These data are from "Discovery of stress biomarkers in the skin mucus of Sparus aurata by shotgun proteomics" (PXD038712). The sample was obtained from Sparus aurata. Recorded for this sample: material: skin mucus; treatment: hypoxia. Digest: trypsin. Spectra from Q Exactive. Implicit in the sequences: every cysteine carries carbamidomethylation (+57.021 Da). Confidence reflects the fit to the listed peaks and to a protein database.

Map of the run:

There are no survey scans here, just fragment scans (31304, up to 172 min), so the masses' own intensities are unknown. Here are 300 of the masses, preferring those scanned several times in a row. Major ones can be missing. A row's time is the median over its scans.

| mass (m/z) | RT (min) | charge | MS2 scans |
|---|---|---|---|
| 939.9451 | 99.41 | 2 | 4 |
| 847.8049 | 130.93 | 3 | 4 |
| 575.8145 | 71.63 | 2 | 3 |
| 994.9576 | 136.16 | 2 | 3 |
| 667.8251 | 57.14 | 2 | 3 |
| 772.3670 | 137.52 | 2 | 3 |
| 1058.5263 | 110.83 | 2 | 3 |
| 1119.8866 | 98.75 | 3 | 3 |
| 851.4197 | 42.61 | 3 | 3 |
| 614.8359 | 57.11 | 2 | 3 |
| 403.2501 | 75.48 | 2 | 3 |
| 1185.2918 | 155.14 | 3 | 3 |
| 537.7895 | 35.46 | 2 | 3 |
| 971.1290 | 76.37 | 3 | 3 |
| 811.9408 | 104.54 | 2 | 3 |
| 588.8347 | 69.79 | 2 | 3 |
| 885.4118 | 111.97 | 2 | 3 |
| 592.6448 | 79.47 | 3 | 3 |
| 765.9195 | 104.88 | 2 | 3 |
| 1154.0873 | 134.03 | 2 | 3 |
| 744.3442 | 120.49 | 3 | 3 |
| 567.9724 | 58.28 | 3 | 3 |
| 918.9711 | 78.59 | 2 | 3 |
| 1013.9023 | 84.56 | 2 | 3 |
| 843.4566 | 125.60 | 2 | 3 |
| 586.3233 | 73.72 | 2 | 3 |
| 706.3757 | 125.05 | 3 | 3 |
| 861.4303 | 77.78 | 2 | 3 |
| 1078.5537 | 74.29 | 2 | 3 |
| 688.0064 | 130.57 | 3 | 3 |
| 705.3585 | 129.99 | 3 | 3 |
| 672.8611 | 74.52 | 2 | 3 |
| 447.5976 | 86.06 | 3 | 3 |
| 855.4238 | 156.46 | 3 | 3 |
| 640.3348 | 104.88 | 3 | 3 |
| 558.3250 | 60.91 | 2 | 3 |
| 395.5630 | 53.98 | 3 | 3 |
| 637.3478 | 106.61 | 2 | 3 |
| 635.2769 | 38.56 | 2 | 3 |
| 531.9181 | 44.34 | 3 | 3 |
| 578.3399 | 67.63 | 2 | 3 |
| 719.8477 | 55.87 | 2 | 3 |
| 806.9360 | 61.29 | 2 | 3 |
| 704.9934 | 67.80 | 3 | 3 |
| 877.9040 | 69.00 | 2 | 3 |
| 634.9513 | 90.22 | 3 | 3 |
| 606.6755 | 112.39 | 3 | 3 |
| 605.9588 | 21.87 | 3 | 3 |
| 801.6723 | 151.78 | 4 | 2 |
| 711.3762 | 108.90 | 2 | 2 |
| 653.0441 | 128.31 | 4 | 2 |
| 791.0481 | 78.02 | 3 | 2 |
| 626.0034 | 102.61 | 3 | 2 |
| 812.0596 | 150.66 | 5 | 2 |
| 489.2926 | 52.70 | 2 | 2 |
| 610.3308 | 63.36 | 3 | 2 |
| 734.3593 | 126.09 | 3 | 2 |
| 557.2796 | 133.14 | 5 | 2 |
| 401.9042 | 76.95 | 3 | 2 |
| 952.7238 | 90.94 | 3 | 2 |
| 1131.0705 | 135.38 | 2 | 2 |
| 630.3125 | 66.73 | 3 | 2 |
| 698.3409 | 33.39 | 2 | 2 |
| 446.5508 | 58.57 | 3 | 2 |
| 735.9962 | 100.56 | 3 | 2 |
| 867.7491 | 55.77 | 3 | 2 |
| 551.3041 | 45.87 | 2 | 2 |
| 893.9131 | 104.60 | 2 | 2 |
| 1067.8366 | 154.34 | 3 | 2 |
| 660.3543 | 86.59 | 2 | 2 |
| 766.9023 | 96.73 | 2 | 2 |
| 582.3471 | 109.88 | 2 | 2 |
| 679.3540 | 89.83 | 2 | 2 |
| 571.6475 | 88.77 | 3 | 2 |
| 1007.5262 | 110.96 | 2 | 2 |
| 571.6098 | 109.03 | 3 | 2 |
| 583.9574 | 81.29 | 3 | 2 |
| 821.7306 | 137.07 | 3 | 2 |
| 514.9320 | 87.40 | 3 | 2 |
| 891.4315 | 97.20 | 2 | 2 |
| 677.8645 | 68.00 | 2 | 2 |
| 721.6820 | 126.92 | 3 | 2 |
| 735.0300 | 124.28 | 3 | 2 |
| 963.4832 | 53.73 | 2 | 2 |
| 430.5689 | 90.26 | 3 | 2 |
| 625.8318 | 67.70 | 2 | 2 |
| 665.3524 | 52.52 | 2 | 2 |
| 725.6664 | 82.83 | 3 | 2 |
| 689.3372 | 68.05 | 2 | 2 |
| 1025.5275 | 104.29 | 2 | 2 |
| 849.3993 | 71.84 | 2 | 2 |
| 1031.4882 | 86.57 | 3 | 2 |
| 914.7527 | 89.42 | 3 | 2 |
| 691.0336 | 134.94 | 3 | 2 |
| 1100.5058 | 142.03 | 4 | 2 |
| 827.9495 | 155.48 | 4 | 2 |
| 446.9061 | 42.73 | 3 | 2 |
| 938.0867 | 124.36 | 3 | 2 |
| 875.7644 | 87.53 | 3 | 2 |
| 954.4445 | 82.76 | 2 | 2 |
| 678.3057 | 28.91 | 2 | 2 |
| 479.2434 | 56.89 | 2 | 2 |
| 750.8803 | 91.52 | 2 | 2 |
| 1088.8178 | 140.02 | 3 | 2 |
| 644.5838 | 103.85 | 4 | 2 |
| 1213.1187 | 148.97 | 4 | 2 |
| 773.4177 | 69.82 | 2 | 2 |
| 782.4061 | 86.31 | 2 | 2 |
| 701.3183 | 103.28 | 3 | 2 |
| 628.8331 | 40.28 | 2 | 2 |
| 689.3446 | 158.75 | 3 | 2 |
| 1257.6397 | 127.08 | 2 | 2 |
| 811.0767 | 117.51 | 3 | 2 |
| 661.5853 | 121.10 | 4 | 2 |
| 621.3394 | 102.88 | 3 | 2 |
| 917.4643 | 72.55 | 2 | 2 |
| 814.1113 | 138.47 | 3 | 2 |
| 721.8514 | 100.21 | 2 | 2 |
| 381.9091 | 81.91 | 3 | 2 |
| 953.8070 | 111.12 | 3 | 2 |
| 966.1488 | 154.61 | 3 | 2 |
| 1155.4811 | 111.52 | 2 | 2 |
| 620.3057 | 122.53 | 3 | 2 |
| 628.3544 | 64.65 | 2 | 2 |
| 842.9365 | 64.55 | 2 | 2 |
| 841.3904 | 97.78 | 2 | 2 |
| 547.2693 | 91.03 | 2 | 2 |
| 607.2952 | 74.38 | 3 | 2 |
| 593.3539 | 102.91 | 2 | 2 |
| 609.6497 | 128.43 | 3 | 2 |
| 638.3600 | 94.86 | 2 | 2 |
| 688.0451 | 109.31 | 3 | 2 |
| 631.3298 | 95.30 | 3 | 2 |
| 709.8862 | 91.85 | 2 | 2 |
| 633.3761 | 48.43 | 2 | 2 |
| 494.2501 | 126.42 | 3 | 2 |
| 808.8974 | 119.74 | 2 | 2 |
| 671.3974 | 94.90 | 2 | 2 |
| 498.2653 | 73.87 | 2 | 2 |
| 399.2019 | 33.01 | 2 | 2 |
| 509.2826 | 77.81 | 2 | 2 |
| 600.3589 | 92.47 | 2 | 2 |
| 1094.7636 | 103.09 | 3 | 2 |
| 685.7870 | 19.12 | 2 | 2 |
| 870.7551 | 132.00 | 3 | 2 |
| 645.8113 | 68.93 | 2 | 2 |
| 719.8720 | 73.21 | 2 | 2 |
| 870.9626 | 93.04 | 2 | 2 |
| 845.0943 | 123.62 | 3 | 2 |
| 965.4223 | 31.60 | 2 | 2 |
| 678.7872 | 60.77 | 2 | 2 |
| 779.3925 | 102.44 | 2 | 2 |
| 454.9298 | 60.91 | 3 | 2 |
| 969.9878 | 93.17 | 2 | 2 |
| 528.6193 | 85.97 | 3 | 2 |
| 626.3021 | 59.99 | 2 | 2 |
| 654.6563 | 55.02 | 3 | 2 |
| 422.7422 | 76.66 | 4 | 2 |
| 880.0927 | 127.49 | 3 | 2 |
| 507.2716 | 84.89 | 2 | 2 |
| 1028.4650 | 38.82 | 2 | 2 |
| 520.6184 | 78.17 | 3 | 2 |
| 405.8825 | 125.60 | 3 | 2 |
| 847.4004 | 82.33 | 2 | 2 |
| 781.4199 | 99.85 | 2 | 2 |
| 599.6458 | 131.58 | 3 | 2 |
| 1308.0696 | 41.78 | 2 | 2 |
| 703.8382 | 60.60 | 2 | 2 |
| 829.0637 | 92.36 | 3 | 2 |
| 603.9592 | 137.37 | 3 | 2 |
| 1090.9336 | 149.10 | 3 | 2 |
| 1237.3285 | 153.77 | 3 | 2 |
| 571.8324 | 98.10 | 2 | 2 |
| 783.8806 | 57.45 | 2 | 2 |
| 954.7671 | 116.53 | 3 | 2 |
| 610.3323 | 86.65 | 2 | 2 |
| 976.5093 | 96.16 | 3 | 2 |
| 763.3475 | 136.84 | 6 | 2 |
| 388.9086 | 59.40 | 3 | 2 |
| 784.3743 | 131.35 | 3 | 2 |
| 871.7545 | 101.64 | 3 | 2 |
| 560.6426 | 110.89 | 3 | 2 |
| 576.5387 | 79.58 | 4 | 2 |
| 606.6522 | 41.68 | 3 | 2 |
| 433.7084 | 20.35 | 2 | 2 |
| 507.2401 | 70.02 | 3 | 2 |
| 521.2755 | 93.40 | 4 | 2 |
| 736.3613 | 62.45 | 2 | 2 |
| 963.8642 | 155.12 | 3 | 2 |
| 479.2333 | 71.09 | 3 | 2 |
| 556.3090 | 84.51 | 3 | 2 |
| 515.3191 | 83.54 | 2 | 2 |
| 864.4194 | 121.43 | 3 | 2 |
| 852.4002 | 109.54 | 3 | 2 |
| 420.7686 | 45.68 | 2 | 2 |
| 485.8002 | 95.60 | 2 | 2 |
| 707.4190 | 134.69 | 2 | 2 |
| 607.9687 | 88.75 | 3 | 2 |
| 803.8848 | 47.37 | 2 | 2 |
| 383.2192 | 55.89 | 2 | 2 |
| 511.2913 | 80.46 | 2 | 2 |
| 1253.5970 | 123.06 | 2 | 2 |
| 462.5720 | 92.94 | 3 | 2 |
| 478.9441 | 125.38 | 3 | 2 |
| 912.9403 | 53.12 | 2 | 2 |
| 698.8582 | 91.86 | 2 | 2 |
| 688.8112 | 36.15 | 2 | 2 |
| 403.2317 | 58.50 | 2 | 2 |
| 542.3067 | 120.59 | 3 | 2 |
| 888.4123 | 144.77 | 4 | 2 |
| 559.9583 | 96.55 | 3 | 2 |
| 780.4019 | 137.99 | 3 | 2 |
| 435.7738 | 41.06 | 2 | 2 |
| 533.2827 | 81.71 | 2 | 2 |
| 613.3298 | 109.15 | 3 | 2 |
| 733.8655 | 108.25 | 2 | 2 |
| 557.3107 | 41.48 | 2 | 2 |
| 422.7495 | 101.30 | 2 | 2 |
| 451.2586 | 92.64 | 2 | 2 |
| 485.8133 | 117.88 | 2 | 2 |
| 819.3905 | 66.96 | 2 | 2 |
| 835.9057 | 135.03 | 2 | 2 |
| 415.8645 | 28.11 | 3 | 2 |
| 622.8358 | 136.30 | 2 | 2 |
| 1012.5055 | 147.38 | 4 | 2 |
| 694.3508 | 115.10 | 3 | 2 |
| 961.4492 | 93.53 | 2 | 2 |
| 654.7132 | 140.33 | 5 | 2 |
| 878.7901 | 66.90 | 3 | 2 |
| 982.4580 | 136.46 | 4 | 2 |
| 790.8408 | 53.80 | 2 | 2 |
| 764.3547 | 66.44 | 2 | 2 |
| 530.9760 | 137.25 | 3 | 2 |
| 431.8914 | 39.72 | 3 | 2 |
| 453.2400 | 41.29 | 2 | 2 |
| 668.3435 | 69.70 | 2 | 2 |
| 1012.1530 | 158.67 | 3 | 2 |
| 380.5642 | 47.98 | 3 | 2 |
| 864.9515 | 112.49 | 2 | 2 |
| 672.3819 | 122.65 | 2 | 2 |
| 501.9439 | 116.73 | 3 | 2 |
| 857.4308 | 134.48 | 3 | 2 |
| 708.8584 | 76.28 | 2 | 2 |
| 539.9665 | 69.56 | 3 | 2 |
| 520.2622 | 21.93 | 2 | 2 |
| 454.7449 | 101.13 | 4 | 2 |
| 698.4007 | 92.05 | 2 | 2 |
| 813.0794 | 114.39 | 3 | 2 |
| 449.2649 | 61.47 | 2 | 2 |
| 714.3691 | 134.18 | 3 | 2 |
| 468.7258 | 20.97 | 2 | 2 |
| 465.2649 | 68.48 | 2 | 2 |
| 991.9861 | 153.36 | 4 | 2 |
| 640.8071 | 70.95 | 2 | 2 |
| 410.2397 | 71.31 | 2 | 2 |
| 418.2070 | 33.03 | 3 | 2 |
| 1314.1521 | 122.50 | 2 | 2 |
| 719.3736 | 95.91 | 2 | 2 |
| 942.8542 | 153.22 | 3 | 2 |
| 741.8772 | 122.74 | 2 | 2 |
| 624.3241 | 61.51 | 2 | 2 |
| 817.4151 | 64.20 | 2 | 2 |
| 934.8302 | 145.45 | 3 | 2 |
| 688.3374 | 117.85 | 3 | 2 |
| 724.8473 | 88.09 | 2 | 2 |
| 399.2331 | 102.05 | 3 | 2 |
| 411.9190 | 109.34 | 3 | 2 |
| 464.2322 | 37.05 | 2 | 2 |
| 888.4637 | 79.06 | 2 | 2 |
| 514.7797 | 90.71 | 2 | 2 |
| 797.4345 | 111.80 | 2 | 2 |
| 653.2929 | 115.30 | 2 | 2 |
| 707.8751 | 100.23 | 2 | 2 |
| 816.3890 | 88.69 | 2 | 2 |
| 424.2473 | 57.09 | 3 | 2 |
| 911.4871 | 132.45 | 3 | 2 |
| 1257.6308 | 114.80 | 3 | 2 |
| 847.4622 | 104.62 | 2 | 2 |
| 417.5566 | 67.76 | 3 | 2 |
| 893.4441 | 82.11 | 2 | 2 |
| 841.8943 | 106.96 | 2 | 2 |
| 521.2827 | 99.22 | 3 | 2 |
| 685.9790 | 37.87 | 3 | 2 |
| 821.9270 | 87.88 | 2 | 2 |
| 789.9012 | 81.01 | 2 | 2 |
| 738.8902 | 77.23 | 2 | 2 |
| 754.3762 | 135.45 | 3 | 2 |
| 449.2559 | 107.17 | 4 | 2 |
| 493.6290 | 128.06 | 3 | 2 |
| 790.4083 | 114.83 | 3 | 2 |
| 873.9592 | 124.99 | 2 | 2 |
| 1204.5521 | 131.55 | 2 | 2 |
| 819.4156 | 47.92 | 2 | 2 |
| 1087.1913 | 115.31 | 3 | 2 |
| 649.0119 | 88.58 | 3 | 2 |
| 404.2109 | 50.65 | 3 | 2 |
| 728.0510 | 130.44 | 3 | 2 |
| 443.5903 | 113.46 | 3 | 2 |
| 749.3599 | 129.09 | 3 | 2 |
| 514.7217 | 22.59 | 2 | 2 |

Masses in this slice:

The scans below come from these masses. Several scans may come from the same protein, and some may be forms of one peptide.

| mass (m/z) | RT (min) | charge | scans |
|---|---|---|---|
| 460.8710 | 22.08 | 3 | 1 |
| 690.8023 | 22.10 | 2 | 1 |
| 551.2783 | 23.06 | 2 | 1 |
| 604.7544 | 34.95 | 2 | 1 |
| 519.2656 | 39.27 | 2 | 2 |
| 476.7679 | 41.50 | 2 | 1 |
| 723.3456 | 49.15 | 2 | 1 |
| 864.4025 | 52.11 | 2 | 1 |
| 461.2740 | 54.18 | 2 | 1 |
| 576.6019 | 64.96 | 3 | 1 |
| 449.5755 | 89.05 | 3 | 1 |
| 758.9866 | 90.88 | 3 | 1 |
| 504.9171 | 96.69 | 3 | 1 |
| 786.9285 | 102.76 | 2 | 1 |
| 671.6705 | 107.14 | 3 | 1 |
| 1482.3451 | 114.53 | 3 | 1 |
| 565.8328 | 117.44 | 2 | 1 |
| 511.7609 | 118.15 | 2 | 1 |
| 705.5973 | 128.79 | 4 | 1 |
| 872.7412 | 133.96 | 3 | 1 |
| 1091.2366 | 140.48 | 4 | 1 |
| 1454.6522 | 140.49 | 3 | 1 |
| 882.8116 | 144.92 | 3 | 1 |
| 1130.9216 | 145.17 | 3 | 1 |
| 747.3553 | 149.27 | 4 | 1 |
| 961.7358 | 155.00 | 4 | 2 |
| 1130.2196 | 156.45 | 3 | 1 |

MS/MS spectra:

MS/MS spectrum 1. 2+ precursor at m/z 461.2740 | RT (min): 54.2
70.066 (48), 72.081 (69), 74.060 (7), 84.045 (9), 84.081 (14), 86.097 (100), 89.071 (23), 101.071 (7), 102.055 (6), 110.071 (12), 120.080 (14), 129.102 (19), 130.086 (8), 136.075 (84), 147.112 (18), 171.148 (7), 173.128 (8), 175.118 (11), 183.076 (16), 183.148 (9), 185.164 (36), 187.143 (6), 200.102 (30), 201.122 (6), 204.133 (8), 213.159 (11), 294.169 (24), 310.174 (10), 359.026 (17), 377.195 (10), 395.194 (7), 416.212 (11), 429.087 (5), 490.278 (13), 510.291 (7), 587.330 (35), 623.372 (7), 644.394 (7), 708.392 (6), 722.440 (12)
Candidate sequences:
1. AQVISLYK - 99%
Protein: Complex 1 LYR protein domain-containing protein (lyrm4, A0A671WQ45)
Fragment assignments: 72.081 [immonium V]; 84.045 [immonium Q-NH3]; 84.081 [immonium K-NH3]; 86.097 [immonium L/I]; 101.071 [immonium Q]; 129.102 [y(1)-H2O]; 130.086 [y(1)-NH3]; 136.075 [immonium Y]; 147.112 [y(1)]; 173.128 [internal IS-CO]; 183.076 [b(2)-NH3]; 185.164 [internal VI-CO]; 200.102 [b(2)]; 201.122 [internal IS]; 213.159 [internal VI]; 310.174 [y(2)]; 510.291 [y(4)]; 623.372 [y(5)]; 722.440 [y(6)]

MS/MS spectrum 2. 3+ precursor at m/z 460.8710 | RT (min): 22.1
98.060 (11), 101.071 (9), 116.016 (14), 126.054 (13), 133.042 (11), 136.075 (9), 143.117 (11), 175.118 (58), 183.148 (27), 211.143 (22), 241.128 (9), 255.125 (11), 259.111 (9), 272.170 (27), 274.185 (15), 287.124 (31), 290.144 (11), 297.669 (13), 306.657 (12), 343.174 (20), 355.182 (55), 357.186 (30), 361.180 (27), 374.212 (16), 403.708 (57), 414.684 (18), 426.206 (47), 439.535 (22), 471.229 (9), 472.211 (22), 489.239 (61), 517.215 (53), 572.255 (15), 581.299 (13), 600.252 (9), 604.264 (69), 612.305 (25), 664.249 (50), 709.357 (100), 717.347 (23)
Candidate sequences:
1. RAECM(+15.99)LDQADR - 99%
Protein: Lymphocyte cytosolic protein 1 (L-plastin) (LCP1, A0A671TQQ4)
Fragment assignments: 101.071 [immonium Q]; 133.042 [immonium C(cam)]; 175.118 [y(1)]; 259.111 [b(4)²⁺]; 290.144 [y(2)]; 343.174 [y(3)-H2O]; 357.186 [b(3)]; 361.180 [y(3)]; 439.535 [precursor-CH4SO³⁺]; 471.229 [y(4)-H2O]; 472.211 [y(4)-NH3]; 489.239 [y(4)]; 517.215 [b(4)]; 600.252 [b(5)-CH4SO]; 604.264 [y(5)]; 664.249 [b(5)]; 717.347 [y(6)]

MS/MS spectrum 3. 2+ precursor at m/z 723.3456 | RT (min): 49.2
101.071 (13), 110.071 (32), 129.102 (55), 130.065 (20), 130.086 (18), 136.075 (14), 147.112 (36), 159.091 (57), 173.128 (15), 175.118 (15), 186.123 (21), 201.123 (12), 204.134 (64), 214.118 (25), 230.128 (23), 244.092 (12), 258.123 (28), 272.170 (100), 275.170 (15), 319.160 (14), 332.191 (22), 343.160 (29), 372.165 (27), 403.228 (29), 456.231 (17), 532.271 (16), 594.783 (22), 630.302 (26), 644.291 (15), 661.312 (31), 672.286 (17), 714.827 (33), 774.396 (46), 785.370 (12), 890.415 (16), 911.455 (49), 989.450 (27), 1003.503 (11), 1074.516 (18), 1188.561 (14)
Candidate sequences:
1. WANYHLEEAGAGK - 99%
Protein: Lymphocyte cytosolic protein 1 (L-plastin) (LCP1, A0A671TQQ4)
Fragment assignments: 110.071 [immonium H]; 129.102 [y(1)-H2O]; 130.086 [y(1)-NH3]; 136.075 [immonium Y]; 147.112 [y(1)]; 159.091 [immonium W]; 186.123 [y(2)-H2O]; 204.134 [y(2)]; 230.128 [a(2)]; 258.123 [b(2)]; 275.170 [y(3)]; 332.191 [y(4)]; 372.165 [b(3)]; 403.228 [y(5)]; 456.231 [y(9)²⁺]; 532.271 [y(6)]; 594.783 [y(11)²⁺]; 630.302 [y(12)²⁺]; 644.291 [y(7)-NH3]; 661.312 [y(7)]; 672.286 [b(5)]; 714.827 [precursor-NH3²⁺]; 774.396 [y(8)]; 785.370 [b(6)]; 911.455 [y(9)]; 1074.516 [y(10)]; 1188.561 [y(11)]

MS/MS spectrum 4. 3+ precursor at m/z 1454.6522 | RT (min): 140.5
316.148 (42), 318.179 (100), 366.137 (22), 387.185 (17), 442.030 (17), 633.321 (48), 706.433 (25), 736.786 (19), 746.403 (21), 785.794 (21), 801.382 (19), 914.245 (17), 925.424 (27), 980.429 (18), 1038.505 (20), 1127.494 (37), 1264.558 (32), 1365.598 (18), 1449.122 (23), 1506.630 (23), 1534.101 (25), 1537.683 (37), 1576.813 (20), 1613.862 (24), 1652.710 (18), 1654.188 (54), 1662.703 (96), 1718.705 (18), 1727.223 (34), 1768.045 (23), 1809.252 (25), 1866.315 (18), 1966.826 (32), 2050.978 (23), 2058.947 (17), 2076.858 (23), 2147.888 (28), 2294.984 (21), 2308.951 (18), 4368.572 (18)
Candidate sequences:
1. FVAISDLYEPTDDGTESQVFASSSYDATTHFETTCNDIK - 90%
Protein: a variant or close relative of Rab GDP dissociation inhibitor (GDI2, A0A671WSN2)
Fragment assignments: 316.148 [y(5)-H2O²⁺]; 318.179 [b(3)]; 387.185 [internal AISD]; 633.321 [b(6)]; 746.403 [b(7)]; 980.429 [y(8)]; 1038.505 [b(9)]; 1127.494 [y(9)]; 1264.558 [y(10)]; 1365.598 [y(11)]; 1537.683 [y(13)]; 1652.710 [y(14)]; 1654.188 [y(30)-NH3²⁺]; 1662.703 [y(30)²⁺]; 1718.705 [y(31)-NH3²⁺]; 1727.223 [y(31)²⁺]; 2076.858 [y(18)]; 2147.888 [y(19)]; 2294.984 [y(20)]

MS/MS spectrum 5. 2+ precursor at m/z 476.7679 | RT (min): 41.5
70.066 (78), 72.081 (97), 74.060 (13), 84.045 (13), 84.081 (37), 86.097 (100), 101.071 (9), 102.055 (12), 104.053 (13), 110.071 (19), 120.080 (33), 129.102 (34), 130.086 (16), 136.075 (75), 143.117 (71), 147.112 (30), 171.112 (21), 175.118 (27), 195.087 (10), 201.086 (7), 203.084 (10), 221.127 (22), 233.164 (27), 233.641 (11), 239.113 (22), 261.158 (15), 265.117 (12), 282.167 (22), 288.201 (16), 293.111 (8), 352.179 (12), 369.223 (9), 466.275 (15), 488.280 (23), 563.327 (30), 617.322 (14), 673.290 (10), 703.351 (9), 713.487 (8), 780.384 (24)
Candidate sequences:
1. IFEPPPPR - 98%
Protein: ATP-dependent RNA helicase DHX15 (DHX15, A0A671WD52)
Fragment assignments: 70.066 [immonium P]; 84.045 [immonium E-H2O]; 86.097 [immonium L/I]; 102.055 [immonium E]; 120.080 [immonium F]; 175.118 [y(1)]; 233.164 [a(2)]; 233.641 [y(4)²⁺]; 261.158 [b(2)]; 282.167 [y(5)²⁺]; 369.223 [y(3)]; 466.275 [y(4)]; 563.327 [y(5)]

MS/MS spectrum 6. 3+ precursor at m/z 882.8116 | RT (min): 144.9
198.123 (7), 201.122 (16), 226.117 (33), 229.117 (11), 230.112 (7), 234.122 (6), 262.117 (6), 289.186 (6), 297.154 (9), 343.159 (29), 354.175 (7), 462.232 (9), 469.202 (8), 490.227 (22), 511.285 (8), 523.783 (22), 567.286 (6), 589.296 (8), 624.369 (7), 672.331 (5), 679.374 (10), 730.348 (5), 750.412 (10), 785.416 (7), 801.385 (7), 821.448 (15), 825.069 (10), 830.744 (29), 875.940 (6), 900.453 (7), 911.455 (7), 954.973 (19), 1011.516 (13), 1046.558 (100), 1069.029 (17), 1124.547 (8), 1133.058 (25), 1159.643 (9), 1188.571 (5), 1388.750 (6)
Candidate sequences:
1. DLNFVTISSPLATQIPQAAGAAYAVK - 90%
Protein: 2-oxoisovalerate dehydrogenase subunit alpha (BCKDHA, A0A671XLX9)
Fragment assignments: 198.123 [internal PQ-CO]; 201.122 [a(2)]; 226.117 [internal PQ]; 229.117 [b(2)]; 230.112 [internal TQ]; 234.122 [internal NF-CO]; 262.117 [internal NF]; 297.154 [internal PQA]; 343.159 [b(3)]; 462.232 [a(4)]; 490.227 [b(4)]; 511.285 [internal PLATQ]; 523.783 [y(11)²⁺]; 589.296 [b(5)]; 624.369 [internal PLATQI]; 672.331 [b(6)-H2O]; 679.374 [y(7)]; 750.412 [y(8)]; 785.416 [b(7)-H2O]; 821.448 [y(9)]; 1046.558 [y(11)]; 1159.643 [y(12)]; 1388.750 [y(14)]

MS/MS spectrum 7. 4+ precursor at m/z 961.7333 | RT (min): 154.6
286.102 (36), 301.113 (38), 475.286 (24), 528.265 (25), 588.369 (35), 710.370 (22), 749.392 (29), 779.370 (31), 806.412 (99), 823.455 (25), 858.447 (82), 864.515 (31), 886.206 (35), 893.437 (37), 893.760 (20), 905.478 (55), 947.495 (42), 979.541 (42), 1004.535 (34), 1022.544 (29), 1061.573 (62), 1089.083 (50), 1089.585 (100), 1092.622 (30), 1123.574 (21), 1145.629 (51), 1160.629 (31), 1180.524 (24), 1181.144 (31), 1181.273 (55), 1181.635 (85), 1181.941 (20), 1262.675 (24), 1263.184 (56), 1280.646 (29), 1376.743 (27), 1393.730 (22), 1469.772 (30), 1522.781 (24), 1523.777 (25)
Candidate sequences:
1. DTSPGSAYQEGGGLYALGLIHANHGGDIIDYLLSQLK - 90%
Protein: 26S proteasome non-ATPase regulatory subunit 1 (PSMD1, A0A671Z486)
Fragment assignments: 286.102 [b(3)-H2O]; 301.113 [internal EGGG]; 475.286 [y(4)]; 588.369 [y(5)]; 864.515 [y(7)]; 947.495 [y(17)²⁺]; 979.541 [y(8)]; 1022.544 [y(29)³⁺]; 1089.083 [y(20)²⁺]; 1089.585 [y(20)²⁺ 13C]; 1092.622 [y(9)]; 1145.629 [y(21)²⁺]; 1181.144 [y(22)²⁺]; 1262.675 [y(23)²⁺]; 1263.184 [y(23)²⁺ 13C]
Looks chimeric with: EVVEAVTIVETPPMMVVGVVGYVNTPR [z=3] - 528.265 [b(5)]; 749.392 [y(6)]; 806.412 [y(7)]; 905.478 [y(8)]; 1061.573 [y(10)]

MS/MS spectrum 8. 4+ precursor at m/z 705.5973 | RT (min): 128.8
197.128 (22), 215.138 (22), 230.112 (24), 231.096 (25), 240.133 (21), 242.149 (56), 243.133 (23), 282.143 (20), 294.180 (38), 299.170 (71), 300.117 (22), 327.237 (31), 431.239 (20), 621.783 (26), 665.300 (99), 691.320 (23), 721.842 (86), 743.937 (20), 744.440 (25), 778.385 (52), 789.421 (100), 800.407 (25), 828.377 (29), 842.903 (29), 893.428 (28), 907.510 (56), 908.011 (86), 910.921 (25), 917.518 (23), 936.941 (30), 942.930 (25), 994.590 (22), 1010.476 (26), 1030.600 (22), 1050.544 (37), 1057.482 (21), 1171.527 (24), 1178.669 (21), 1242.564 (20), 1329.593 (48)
Candidate sequences:
1. ALGITSEQFSTELLSANTQHEMHFK - 99%
Protein: N-acetylgalactosamine kinase (GALK2, A0A671VW61)
Fragment assignments: 197.128 [internal IT-H2O]; 215.138 [internal IT]; 230.112 [internal TQ]; 231.096 [internal TE]; 242.149 [b(3)]; 243.133 [internal EL]; 294.180 [y(2)]; 431.239 [y(3)]; 621.783 [y(10)²⁺]; 665.300 [y(11)²⁺]; 691.320 [y(5)]; 721.842 [y(12)²⁺]; 778.385 [y(13)²⁺]; 800.407 [b(8)]; 828.377 [y(6)]; 842.903 [y(14)²⁺]; 893.428 [y(15)²⁺]; 936.941 [y(16)²⁺]; 1010.476 [y(17)²⁺]; 1057.482 [y(8)]; 1171.527 [y(9)]; 1242.564 [y(10)]; 1329.593 [y(11)]

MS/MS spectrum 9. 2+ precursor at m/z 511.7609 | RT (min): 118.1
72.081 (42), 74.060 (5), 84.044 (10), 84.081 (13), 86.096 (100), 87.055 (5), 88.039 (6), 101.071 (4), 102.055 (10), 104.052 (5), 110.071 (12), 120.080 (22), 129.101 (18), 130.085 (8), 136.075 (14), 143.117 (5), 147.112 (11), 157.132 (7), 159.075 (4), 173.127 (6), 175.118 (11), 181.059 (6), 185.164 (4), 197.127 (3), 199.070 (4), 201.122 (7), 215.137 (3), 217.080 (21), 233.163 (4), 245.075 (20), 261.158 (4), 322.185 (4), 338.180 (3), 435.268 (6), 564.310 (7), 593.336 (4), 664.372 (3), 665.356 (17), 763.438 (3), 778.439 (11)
Candidate sequences:
1. DELTELFR - 99%
Protein: Lymphocyte cytosolic protein 1 (L-plastin) (LCP1, A0A671TQQ4)
Fragment assignments: 74.060 [immonium T]; 84.044 [immonium E-H2O]; 86.096 [immonium L/I]; 88.039 [a(1)]; 102.055 [immonium E]; 120.080 [immonium F]; 175.118 [y(1)]; 197.127 [internal LT-H2O]; 215.137 [internal LT]; 217.080 [a(2)]; 233.163 [internal LF-CO]; 245.075 [b(2)]; 261.158 [internal LF]; 322.185 [y(2)]; 435.268 [y(3)]; 564.310 [y(4)]; 665.356 [y(5)]; 778.439 [y(6)]

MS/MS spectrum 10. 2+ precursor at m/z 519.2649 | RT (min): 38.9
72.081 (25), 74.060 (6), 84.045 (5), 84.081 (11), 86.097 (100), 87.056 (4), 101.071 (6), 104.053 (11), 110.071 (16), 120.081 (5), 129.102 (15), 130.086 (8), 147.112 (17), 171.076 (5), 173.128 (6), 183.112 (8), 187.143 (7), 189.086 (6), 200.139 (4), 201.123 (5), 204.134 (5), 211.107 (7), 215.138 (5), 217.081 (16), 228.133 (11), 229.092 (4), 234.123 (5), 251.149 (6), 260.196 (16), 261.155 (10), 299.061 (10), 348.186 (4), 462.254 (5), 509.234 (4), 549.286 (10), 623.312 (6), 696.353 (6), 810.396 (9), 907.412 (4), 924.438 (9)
Candidate sequences:
1. INNFSSDIK - 99%
Protein: Lymphocyte cytosolic protein 1 (L-plastin) (LCP1, A0A671TQQ4)
Fragment assignments: 84.081 [immonium K-NH3]; 86.097 [immonium L/I]; 87.056 [immonium N]; 120.081 [immonium F]; 129.102 [y(1)-H2O]; 130.086 [y(1)-NH3]; 147.112 [y(1)]; 200.139 [a(2)]; 211.107 [b(2)-NH3]; 228.133 [b(2)]; 229.092 [internal NN]; 260.196 [y(2)]; 462.254 [y(4)]; 549.286 [y(5)]; 696.353 [y(6)]; 810.396 [y(7)]; 907.412 [y(8)-NH3]; 924.438 [y(8)]

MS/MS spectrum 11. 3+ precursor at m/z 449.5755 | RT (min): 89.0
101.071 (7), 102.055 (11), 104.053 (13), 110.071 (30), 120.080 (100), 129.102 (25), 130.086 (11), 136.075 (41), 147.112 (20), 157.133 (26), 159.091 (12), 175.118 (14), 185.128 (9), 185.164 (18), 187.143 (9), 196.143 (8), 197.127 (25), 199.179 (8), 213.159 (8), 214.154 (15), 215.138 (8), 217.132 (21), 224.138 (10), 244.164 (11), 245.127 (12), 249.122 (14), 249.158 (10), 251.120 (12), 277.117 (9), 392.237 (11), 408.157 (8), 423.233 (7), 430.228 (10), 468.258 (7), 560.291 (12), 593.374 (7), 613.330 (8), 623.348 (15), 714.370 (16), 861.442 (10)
Candidate sequences:
1. QLPFFTSEHIK - 90%
Protein: U5 small nuclear ribonucleoprotein 200 kDa helicase (SNRNP200, A0A671XRR3)
Fragment assignments: 101.071 [a(1)]; 102.055 [immonium E]; 110.071 [immonium H]; 120.080 [immonium F]; 129.102 [y(1)-H2O]; 130.086 [y(1)-NH3]; 147.112 [y(1)]; 214.154 [a(2)]; 224.138 [b(2)-H2O]; 468.258 [b(4)-H2O]; 613.330 [y(5)]; 714.370 [y(6)]; 861.442 [y(7)]

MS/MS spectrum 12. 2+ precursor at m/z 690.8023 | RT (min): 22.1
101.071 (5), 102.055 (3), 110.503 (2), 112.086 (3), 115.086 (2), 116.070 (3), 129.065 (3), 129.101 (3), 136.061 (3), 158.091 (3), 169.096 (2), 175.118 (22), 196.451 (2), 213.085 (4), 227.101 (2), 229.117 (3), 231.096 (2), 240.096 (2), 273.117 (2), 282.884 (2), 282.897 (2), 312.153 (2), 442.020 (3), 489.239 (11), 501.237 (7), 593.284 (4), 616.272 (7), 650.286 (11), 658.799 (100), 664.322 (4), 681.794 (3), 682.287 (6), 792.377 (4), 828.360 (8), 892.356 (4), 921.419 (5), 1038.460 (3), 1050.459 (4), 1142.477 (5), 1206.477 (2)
Candidate sequences:
1. RAECM(+15.99)LDQADR - 60%
Protein: Lymphocyte cytosolic protein 1 (L-plastin) (LCP1, A0A671TQQ4), if the peptide is right
Fragment assignments: 101.071 [immonium Q]; 102.055 [immonium E]; 112.086 [immonium R-NH3]; 158.091 [y(1)-NH3]; 175.118 [y(1)]; 273.117 [y(2)-NH3]; 489.239 [y(4)]; 681.794 [precursor-H2O²⁺]; 682.287 [precursor-NH3²⁺]; 892.356 [b(7)]; 1206.477 [b(10)]

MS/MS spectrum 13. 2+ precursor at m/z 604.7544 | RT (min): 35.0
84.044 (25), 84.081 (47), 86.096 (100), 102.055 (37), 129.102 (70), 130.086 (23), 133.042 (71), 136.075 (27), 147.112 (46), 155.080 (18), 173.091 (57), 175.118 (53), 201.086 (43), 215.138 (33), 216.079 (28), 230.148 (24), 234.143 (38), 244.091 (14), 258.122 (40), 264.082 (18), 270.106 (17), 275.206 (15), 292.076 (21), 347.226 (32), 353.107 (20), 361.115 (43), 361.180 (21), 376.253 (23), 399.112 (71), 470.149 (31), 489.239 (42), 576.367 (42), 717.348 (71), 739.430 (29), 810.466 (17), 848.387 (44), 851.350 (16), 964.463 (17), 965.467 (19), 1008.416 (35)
Compared with scan 2, this peptide measures about 172.10 Da lighter. Recurring here: that scan's y(1), y(3), y(4) and y(6).
Candidate sequences:
1. AECMLDQADR - 99%
Protein: Lymphocyte cytosolic protein 1 (L-plastin) (LCP1, A0A671TQQ4)
Fragment assignments: 84.044 [immonium E-H2O]; 86.096 [immonium L/I]; 102.055 [immonium E]; 133.042 [immonium C(cam)]; 173.091 [a(2)]; 175.118 [y(1)]; 201.086 [b(2)]; 361.115 [b(3)]; 361.180 [y(3)]; 489.239 [y(4)]; 717.348 [y(6)]; 848.387 [y(7)]; 1008.416 [y(8)]

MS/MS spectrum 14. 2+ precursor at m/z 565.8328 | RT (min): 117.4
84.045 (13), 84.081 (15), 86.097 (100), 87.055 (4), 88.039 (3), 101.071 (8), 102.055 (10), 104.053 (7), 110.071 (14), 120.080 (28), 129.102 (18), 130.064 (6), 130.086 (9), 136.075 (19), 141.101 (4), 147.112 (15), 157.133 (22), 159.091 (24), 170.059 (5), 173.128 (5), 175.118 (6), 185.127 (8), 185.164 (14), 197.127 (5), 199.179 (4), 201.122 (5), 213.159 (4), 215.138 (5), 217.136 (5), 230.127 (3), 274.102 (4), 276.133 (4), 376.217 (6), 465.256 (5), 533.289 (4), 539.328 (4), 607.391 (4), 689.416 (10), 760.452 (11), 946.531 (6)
Candidate sequences:
1. AIWASLLTQK - 99%
Protein: UDP-glucose ceramide glucosyltransferase-like 1 (UGGT2, A0A671W0D9)
Fragment assignments: 84.045 [immonium Q-NH3]; 84.081 [immonium K-NH3]; 86.097 [immonium L/I]; 101.071 [immonium Q]; 129.102 [y(1)-H2O]; 130.086 [y(1)-NH3]; 147.112 [y(1)]; 157.133 [a(2)]; 159.091 [immonium W]; 173.128 [internal SL-CO]; 185.127 [b(2)]; 197.127 [internal LT-H2O]; 201.122 [internal SL]; 215.138 [internal LT]; 376.217 [y(3)]; 465.256 [y(8)-NH3²⁺]; 689.416 [y(6)]; 760.452 [y(7)]; 946.531 [y(8)]

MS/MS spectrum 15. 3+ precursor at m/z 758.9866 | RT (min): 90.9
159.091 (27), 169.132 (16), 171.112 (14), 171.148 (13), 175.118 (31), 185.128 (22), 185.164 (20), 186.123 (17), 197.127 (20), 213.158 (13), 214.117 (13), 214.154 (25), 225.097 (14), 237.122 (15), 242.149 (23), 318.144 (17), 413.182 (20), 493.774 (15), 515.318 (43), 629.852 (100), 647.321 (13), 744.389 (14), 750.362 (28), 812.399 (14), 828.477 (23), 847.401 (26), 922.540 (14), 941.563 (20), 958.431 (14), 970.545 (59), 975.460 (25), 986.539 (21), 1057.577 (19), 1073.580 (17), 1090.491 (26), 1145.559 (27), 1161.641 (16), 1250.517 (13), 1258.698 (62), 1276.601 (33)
Candidate sequences:
1. QNHESNQWCYDNFVNYR as its M+1 isotope - 75%
Protein: ATP-dependent RNA helicase DHX15 (DHX15, A0A671WD52), if the peptide is right
Fragment assignments: 159.091 [immonium W]; 175.118 [y(1)]; 225.097 [b(2)-H2O]; 812.399 [y(6)]; 1090.491 [y(8)]; 1250.517 [y(9)]

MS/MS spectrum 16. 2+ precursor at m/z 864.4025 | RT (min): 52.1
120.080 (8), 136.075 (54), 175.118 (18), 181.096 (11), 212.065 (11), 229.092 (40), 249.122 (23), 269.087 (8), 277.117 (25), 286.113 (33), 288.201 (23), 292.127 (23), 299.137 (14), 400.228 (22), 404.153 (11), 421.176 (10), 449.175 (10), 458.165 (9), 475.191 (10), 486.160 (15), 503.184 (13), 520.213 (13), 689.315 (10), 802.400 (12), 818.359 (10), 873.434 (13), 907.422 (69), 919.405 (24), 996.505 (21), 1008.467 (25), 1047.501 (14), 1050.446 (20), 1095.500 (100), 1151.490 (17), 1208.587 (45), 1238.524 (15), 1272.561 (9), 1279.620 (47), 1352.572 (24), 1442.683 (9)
Candidate sequences:
1. NNGYAISTPTNEQYR - 99%
Protein: 2-oxoisovalerate dehydrogenase subunit alpha (BCKDHA, A0A671XLX9)
Fragment assignments: 136.075 [immonium Y]; 175.118 [y(1)]; 212.065 [b(2)-NH3]; 229.092 [b(2)]; 269.087 [b(3)-NH3]; 286.113 [b(3)]; 292.127 [internal QY]; 449.175 [b(4)]; 503.184 [b(5)-NH3]; 520.213 [b(5)]; 907.422 [y(7)]; 1008.467 [y(8)]; 1095.500 [y(9)]; 1208.587 [y(10)]; 1279.620 [y(11)]; 1442.683 [y(12)]

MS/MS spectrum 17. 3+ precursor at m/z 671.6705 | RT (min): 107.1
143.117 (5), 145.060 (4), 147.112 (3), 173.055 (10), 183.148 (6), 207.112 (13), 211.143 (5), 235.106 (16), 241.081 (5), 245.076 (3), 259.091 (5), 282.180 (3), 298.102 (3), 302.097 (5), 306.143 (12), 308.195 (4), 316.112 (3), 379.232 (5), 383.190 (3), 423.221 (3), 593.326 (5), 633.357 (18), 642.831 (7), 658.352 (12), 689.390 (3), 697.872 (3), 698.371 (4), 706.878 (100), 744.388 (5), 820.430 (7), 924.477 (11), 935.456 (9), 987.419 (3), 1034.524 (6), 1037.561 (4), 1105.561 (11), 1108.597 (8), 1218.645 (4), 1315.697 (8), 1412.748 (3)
Candidate sequences:
1. GDEEGIPPIAVDMSGLREK - 99%
Protein: Lymphocyte cytosolic protein 1 (L-plastin) (LCP1, A0A671TQQ4)
Fragment assignments: 145.060 [a(2)]; 147.112 [y(1)]; 173.055 [b(2)]; 183.148 [internal IP-CO]; 211.143 [internal IP]; 241.081 [internal EE-H2O]; 245.076 [internal DE]; 259.091 [internal EE]; 282.180 [internal PIA]; 298.102 [internal EEG-H2O]; 302.097 [b(3)]; 308.195 [internal IPP]; 316.112 [internal EEG]; 379.232 [internal PPIA]; 593.326 [internal PPIAVD]; 658.352 [y(12)²⁺]; 689.390 [y(6)]; 697.872 [y(13)-H2O²⁺]; 698.371 [y(13)-NH3²⁺]; 706.878 [y(13)²⁺]; 820.430 [y(7)]; 935.456 [y(8)]; 1034.524 [y(9)]; 1105.561 [y(10)]; 1218.645 [y(11)]; 1315.697 [y(12)]; 1412.748 [y(13)]

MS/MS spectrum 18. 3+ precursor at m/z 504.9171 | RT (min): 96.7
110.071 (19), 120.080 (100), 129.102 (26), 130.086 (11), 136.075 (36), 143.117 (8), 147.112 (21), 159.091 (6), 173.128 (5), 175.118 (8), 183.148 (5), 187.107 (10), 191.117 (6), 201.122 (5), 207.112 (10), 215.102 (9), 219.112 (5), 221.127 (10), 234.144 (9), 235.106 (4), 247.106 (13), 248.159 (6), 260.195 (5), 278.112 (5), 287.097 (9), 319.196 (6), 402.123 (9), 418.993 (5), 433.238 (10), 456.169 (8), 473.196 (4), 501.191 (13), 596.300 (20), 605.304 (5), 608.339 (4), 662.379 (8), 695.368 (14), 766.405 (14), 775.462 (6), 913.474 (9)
Candidate sequences:
1. VDGNDVFAVYNATK - 99%
Protein: 2-oxoisovalerate dehydrogenase subunit alpha (BCKDHA, A0A671XLX9)
Fragment assignments: 120.080 [immonium F]; 129.102 [y(1)-H2O]; 130.086 [y(1)-NH3]; 136.075 [immonium Y]; 147.112 [y(1)]; 187.107 [a(2)]; 191.117 [internal FA-CO]; 215.102 [b(2)]; 219.112 [internal FA]; 248.159 [y(2)]; 278.112 [internal YN]; 287.097 [internal DGN]; 319.196 [y(3)]; 402.123 [internal DGND]; 433.238 [y(4)]; 473.196 [a(5)]; 501.191 [b(5)]; 596.300 [y(5)]; 695.368 [y(6)]; 766.405 [y(7)]; 913.474 [y(8)]

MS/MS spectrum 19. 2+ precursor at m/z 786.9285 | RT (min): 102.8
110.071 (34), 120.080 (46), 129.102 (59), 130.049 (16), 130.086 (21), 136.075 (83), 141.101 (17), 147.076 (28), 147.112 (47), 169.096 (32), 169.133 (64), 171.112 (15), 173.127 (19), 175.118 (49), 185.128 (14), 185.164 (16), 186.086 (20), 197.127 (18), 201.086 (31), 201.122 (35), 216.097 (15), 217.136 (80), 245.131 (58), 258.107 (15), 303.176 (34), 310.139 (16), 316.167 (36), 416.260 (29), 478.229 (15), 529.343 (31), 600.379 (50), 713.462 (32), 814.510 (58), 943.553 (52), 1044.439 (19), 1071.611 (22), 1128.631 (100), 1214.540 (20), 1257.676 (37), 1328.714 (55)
Candidate sequences:
1. LMAEGQETLALIQR - 90%
Protein: Complex 1 LYR protein domain-containing protein (lyrm4, A0A671WQ45)
Fragment assignments: 175.118 [y(1)]; 185.128 [internal LA]; 186.086 [internal GQ]; 201.086 [internal AE]; 217.136 [a(2)]; 245.131 [b(2)]; 258.107 [internal QE]; 303.176 [y(2)]; 316.167 [b(3)]; 416.260 [y(3)]; 529.343 [y(4)]; 600.379 [y(5)]; 713.462 [y(6)]; 814.510 [y(7)]; 943.553 [y(8)]; 1071.611 [y(9)]; 1128.631 [y(10)]; 1257.676 [y(11)]; 1328.714 [y(12)]

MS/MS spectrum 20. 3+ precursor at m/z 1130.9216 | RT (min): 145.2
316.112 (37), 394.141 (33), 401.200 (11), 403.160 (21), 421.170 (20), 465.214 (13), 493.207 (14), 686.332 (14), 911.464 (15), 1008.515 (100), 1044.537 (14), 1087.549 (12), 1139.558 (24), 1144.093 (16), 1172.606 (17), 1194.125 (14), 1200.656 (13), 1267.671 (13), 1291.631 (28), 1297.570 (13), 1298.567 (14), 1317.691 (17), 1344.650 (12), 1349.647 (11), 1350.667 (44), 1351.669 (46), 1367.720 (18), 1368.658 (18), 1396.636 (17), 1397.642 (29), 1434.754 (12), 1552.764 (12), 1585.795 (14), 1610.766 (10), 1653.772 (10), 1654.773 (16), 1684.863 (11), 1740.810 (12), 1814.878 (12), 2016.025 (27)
Candidate sequences:
1. AEDIASAVTFVLSAPPHVQIGDVQMRPVEQVS - 90%
Protein: Dehydrogenase/reductase SDR family member 11 (DHRS11, A0A671YFM2)
Fragment assignments: 316.112 [b(3)]; 911.464 [y(16)²⁺]; 1008.515 [y(18)²⁺]; 1087.549 [y(20)²⁺]; 1144.093 [y(21)²⁺]; 1172.606 [y(10)]; 1317.691 [y(24)²⁺]; 1344.650 [y(12)]; 1585.795 [y(14)]; 1684.863 [y(15)]; 2016.025 [y(18)]

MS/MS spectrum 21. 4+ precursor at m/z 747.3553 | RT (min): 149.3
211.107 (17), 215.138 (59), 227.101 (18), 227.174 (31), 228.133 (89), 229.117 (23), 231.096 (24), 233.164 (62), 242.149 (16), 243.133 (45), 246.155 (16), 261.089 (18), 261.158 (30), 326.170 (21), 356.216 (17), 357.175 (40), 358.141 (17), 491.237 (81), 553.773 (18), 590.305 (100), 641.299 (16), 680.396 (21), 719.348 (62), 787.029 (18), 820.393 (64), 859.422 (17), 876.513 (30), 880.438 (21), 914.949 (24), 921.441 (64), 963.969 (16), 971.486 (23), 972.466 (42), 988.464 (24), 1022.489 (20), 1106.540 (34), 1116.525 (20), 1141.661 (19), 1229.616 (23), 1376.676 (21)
Candidate sequences:
1. NLETLEDDLDFLRDQFTTTEVNMAR - 90%
Protein: Prefoldin subunit 3 (VBP1, A0A671VWW1)
Fragment assignments: 211.107 [b(2)-NH3]; 215.138 [internal TL]; 228.133 [b(2)]; 229.117 [internal DL]; 231.096 [internal ET]; 233.164 [internal FL-CO]; 243.133 [internal LE]; 246.155 [y(2)]; 261.158 [internal FL]; 357.175 [b(3)]; 491.237 [y(4)]; 590.305 [y(5)]; 719.348 [y(6)]; 820.393 [y(7)]; 914.949 [y(15)²⁺]; 921.441 [y(8)]; 972.466 [y(16)²⁺]; 1022.489 [y(9)]

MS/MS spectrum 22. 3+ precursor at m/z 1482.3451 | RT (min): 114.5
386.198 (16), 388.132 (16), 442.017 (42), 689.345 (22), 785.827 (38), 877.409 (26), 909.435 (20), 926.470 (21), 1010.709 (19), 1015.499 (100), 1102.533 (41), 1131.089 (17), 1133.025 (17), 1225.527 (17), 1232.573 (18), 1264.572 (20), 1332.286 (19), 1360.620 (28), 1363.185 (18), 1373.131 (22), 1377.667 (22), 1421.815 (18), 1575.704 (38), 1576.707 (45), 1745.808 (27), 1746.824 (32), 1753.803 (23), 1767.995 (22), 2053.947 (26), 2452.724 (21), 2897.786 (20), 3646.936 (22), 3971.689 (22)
Candidate sequences: no reliable match

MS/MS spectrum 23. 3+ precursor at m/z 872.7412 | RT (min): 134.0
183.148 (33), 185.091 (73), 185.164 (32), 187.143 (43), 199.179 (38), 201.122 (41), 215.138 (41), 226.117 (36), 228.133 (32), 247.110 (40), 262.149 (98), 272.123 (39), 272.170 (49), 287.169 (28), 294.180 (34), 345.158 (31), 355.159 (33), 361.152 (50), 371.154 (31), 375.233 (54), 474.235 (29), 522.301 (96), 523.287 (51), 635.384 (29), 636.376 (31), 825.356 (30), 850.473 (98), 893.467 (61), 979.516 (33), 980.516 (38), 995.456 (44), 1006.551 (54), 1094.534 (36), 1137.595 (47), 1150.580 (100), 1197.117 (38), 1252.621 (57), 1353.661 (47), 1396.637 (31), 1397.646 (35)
Candidate sequences:
1. M(+15.99)VNISEQFGPTDMGNESQIFISR - 99%
Protein: Rab GDP dissociation inhibitor (GDI2, A0A671WSN2)
Fragment assignments: 247.110 [b(2)]; 262.149 [y(2)]; 361.152 [b(3)]; 371.154 [internal GPTD]; 375.233 [y(3)]; 474.235 [b(4)]; 522.301 [y(4)]; 635.384 [y(5)]; 850.473 [y(7)]; 979.516 [y(8)]; 980.516 [y(8) 13C]; 1150.580 [y(10)]; 1396.637 [y(12)]; 1397.646 [y(12) 13C]

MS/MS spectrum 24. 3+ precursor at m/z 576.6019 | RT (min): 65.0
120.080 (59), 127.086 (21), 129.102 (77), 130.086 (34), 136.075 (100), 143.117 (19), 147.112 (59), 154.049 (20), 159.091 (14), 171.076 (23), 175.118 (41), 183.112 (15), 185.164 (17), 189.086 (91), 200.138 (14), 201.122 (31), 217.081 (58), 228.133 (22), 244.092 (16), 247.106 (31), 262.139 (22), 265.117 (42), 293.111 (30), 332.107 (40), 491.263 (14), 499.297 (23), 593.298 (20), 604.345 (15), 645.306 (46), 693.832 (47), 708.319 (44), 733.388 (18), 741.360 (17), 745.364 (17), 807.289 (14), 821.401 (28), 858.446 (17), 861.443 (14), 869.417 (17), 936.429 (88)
Candidate sequences:
1. INEWNAMQDVQSHR - 90%
Protein: protein-serine/threonine phosphatase (ssh2b, A0A671TXT4)
Fragment assignments: 159.091 [immonium W]; 175.118 [y(1)]; 200.138 [a(2)]; 228.133 [b(2)]; 741.360 [y(6)]; 869.417 [y(7)]
Looks chimeric with: SEDLDSMIDK [z=2] - 147.112 [y(1)]; 217.081 [b(2)]; 262.139 [y(2)]; 332.107 [b(3)]; 593.298 [y(5)]; 708.319 [y(6)]; 936.429 [y(8)]

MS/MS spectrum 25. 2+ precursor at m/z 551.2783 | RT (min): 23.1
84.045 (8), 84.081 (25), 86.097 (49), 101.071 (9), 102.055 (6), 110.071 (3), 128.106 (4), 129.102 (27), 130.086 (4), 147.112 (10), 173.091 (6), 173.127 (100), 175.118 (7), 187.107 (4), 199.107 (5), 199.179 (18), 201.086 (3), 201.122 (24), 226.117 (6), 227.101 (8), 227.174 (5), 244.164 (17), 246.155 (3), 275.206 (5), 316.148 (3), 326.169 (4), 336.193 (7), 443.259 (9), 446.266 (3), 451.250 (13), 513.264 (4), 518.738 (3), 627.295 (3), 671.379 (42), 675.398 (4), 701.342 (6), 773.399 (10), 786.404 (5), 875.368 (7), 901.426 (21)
Candidate sequences:
1. TVDDPQTVAR - 99%
Protein: Complex 1 LYR protein domain-containing protein (lyrm4, A0A671WQ45)
Fragment assignments: 84.045 [immonium Q-NH3]; 101.071 [immonium Q]; 173.127 [a(2)]; 175.118 [y(1)]; 201.122 [b(2)]; 226.117 [internal PQ]; 246.155 [y(2)]; 316.148 [b(3)]; 336.193 [y(6)²⁺]; 446.266 [y(4)]; 671.379 [y(6)]; 786.404 [y(7)]; 901.426 [y(8)]

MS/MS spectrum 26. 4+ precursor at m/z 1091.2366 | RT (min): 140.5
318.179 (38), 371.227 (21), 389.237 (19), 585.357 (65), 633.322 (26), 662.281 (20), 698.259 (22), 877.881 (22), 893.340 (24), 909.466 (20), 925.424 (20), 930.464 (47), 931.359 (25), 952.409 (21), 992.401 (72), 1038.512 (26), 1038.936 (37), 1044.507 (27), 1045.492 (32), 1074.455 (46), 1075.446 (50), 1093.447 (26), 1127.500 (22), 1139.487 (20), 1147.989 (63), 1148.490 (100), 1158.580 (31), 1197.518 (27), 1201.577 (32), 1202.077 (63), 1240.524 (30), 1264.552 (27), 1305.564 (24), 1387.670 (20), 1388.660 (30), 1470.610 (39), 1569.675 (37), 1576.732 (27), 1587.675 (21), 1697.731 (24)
Same neutral mass as scan 4, at another charge and at about the same time. Shared peaks include that scan's b(3), b(6), b(9), y(9) and y(10).
Candidate sequences:
1. FVAISDLYEPTDDGTESQVFASSSYDATTHFETTCNDIK - 90%
Protein: a variant or close relative of Rab GDP dissociation inhibitor (GDI2, A0A671WSN2)
Fragment assignments: 318.179 [b(3)]; 371.227 [internal VAIS]; 633.322 [b(6)]; 909.466 [b(8)]; 1038.512 [b(9)]; 1038.936 [y(18)²⁺]; 1074.455 [y(19)²⁺]; 1127.500 [y(9)]; 1139.487 [y(20)-NH3²⁺]; 1147.989 [y(20)²⁺]; 1148.490 [y(20)²⁺ 13C]; 1197.518 [y(21)²⁺]; 1264.552 [y(10)]

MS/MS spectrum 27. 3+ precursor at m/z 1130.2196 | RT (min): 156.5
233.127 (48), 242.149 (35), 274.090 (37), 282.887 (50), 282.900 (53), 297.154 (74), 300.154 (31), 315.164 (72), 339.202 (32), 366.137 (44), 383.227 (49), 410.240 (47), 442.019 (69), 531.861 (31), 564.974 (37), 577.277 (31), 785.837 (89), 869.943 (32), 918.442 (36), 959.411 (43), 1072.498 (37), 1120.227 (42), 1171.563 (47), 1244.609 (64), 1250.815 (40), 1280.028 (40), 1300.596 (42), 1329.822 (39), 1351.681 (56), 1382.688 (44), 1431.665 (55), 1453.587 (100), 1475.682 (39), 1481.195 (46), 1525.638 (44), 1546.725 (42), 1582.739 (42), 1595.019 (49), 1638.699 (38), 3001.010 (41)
Candidate sequences:
1. LNSIVNDFWAEISGSVDKIEVLYEDETFR - 90%
Protein: 26S proteasome non-ATPase regulatory subunit 1 (PSMD1, A0A671Z486)
Fragment assignments: 297.154 [b(3)-H2O]; 315.164 [b(3)]; 410.240 [b(4)-H2O]; 577.277 [y(9)-H2O²⁺]; 869.943 [y(14)-NH3²⁺]; 959.411 [y(7)]; 1072.498 [y(8)]; 1171.563 [y(9)]; 1300.596 [y(10)]; 1431.665 [y(24)²⁺]; 1481.195 [y(25)²⁺]; 1546.725 [b(14)]

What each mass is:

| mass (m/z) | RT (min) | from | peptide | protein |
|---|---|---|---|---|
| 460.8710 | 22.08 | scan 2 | RAECM(+15.99)LDQADR | LCP1 |
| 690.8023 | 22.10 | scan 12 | RAECM(+15.99)LDQADR (uncertain) | LCP1, if the peptide is right |
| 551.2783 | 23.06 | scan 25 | TVDDPQTVAR | lyrm4 |
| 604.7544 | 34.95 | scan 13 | AECMLDQADR | LCP1 |
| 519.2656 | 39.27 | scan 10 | INNFSSDIK | LCP1 |
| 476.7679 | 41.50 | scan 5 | IFEPPPPR | DHX15 |
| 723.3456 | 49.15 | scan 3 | WANYHLEEAGAGK | LCP1 |
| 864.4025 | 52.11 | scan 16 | NNGYAISTPTNEQYR | BCKDHA |
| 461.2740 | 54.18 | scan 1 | AQVISLYK | lyrm4 |
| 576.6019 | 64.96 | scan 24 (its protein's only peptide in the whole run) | INEWNAMQDVQSHR | ssh2b (rests on one peptide) |
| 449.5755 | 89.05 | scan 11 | QLPFFTSEHIK | SNRNP200 |
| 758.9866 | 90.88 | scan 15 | QNHESNQWCYDNFVNYR as its M+1 isotope (uncertain) | DHX15, if the peptide is right |
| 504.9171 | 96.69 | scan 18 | VDGNDVFAVYNATK | BCKDHA |
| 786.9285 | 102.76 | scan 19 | LMAEGQETLALIQR | lyrm4 |
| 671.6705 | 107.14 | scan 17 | GDEEGIPPIAVDMSGLREK | LCP1 |
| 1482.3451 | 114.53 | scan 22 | no label | - |
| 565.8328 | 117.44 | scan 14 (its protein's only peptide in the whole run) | AIWASLLTQK | UGGT2 (rests on one peptide) |
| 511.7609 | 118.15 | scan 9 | DELTELFR | LCP1 |
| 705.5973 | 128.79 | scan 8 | ALGITSEQFSTELLSANTQHEMHFK | GALK2 |
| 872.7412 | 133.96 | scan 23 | M(+15.99)VNISEQFGPTDMGNESQIFISR | GDI2 |
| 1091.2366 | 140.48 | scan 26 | FVAISDLYEPTDDGTESQVFASSSYDATTHFETTCNDIK | a variant or close relative of GDI2 |
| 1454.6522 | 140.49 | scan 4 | FVAISDLYEPTDDGTESQVFASSSYDATTHFETTCNDIK | a variant or close relative of GDI2 |
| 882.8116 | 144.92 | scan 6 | DLNFVTISSPLATQIPQAAGAAYAVK | BCKDHA |
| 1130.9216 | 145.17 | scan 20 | AEDIASAVTFVLSAPPHVQIGDVQMRPVEQVS | DHRS11 |
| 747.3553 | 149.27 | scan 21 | NLETLEDDLDFLRDQFTTTEVNMAR | VBP1 |
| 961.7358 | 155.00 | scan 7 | DTSPGSAYQEGGGLYALGLIHANHGGDIIDYLLSQLK | PSMD1 |
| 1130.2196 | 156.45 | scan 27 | LNSIVNDFWAEISGSVDKIEVLYEDETFR | PSMD1 |

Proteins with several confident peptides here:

- Scans 1, 19 and 25: 3 peptides of Complex 1 LYR protein domain-containing protein (lyrm4, A0A671WQ45). These scans cover residues 7-14 and 45-68 of its 107 residues.
- Scans 2, 3, 9, 10, 13 and 17: 6 peptides of Lymphocyte cytosolic protein 1 (L-plastin) (LCP1, A0A671TQQ4). These scans cover residues 33-40, 267-288, 304-322 and 327-337 of its 508 residues. Scan 12 may belong here too.
- Scans 4, 23 and 26: 2 peptides of Rab GDP dissociation inhibitor (GDI2, A0A671WSN2) or of its close relatives.
- Scans 6, 16 and 18: 3 peptides of 2-oxoisovalerate dehydrogenase subunit alpha (BCKDHA, A0A671XLX9). These scans cover residues 200-225, 267-281 and 299-312 of its 446 residues.
- Scans 7 and 27: 2 peptides of 26S proteasome non-ATPase regulatory subunit 1 (PSMD1, A0A671Z486). These scans cover residues 27-55 and 431-467 of its 961 residues.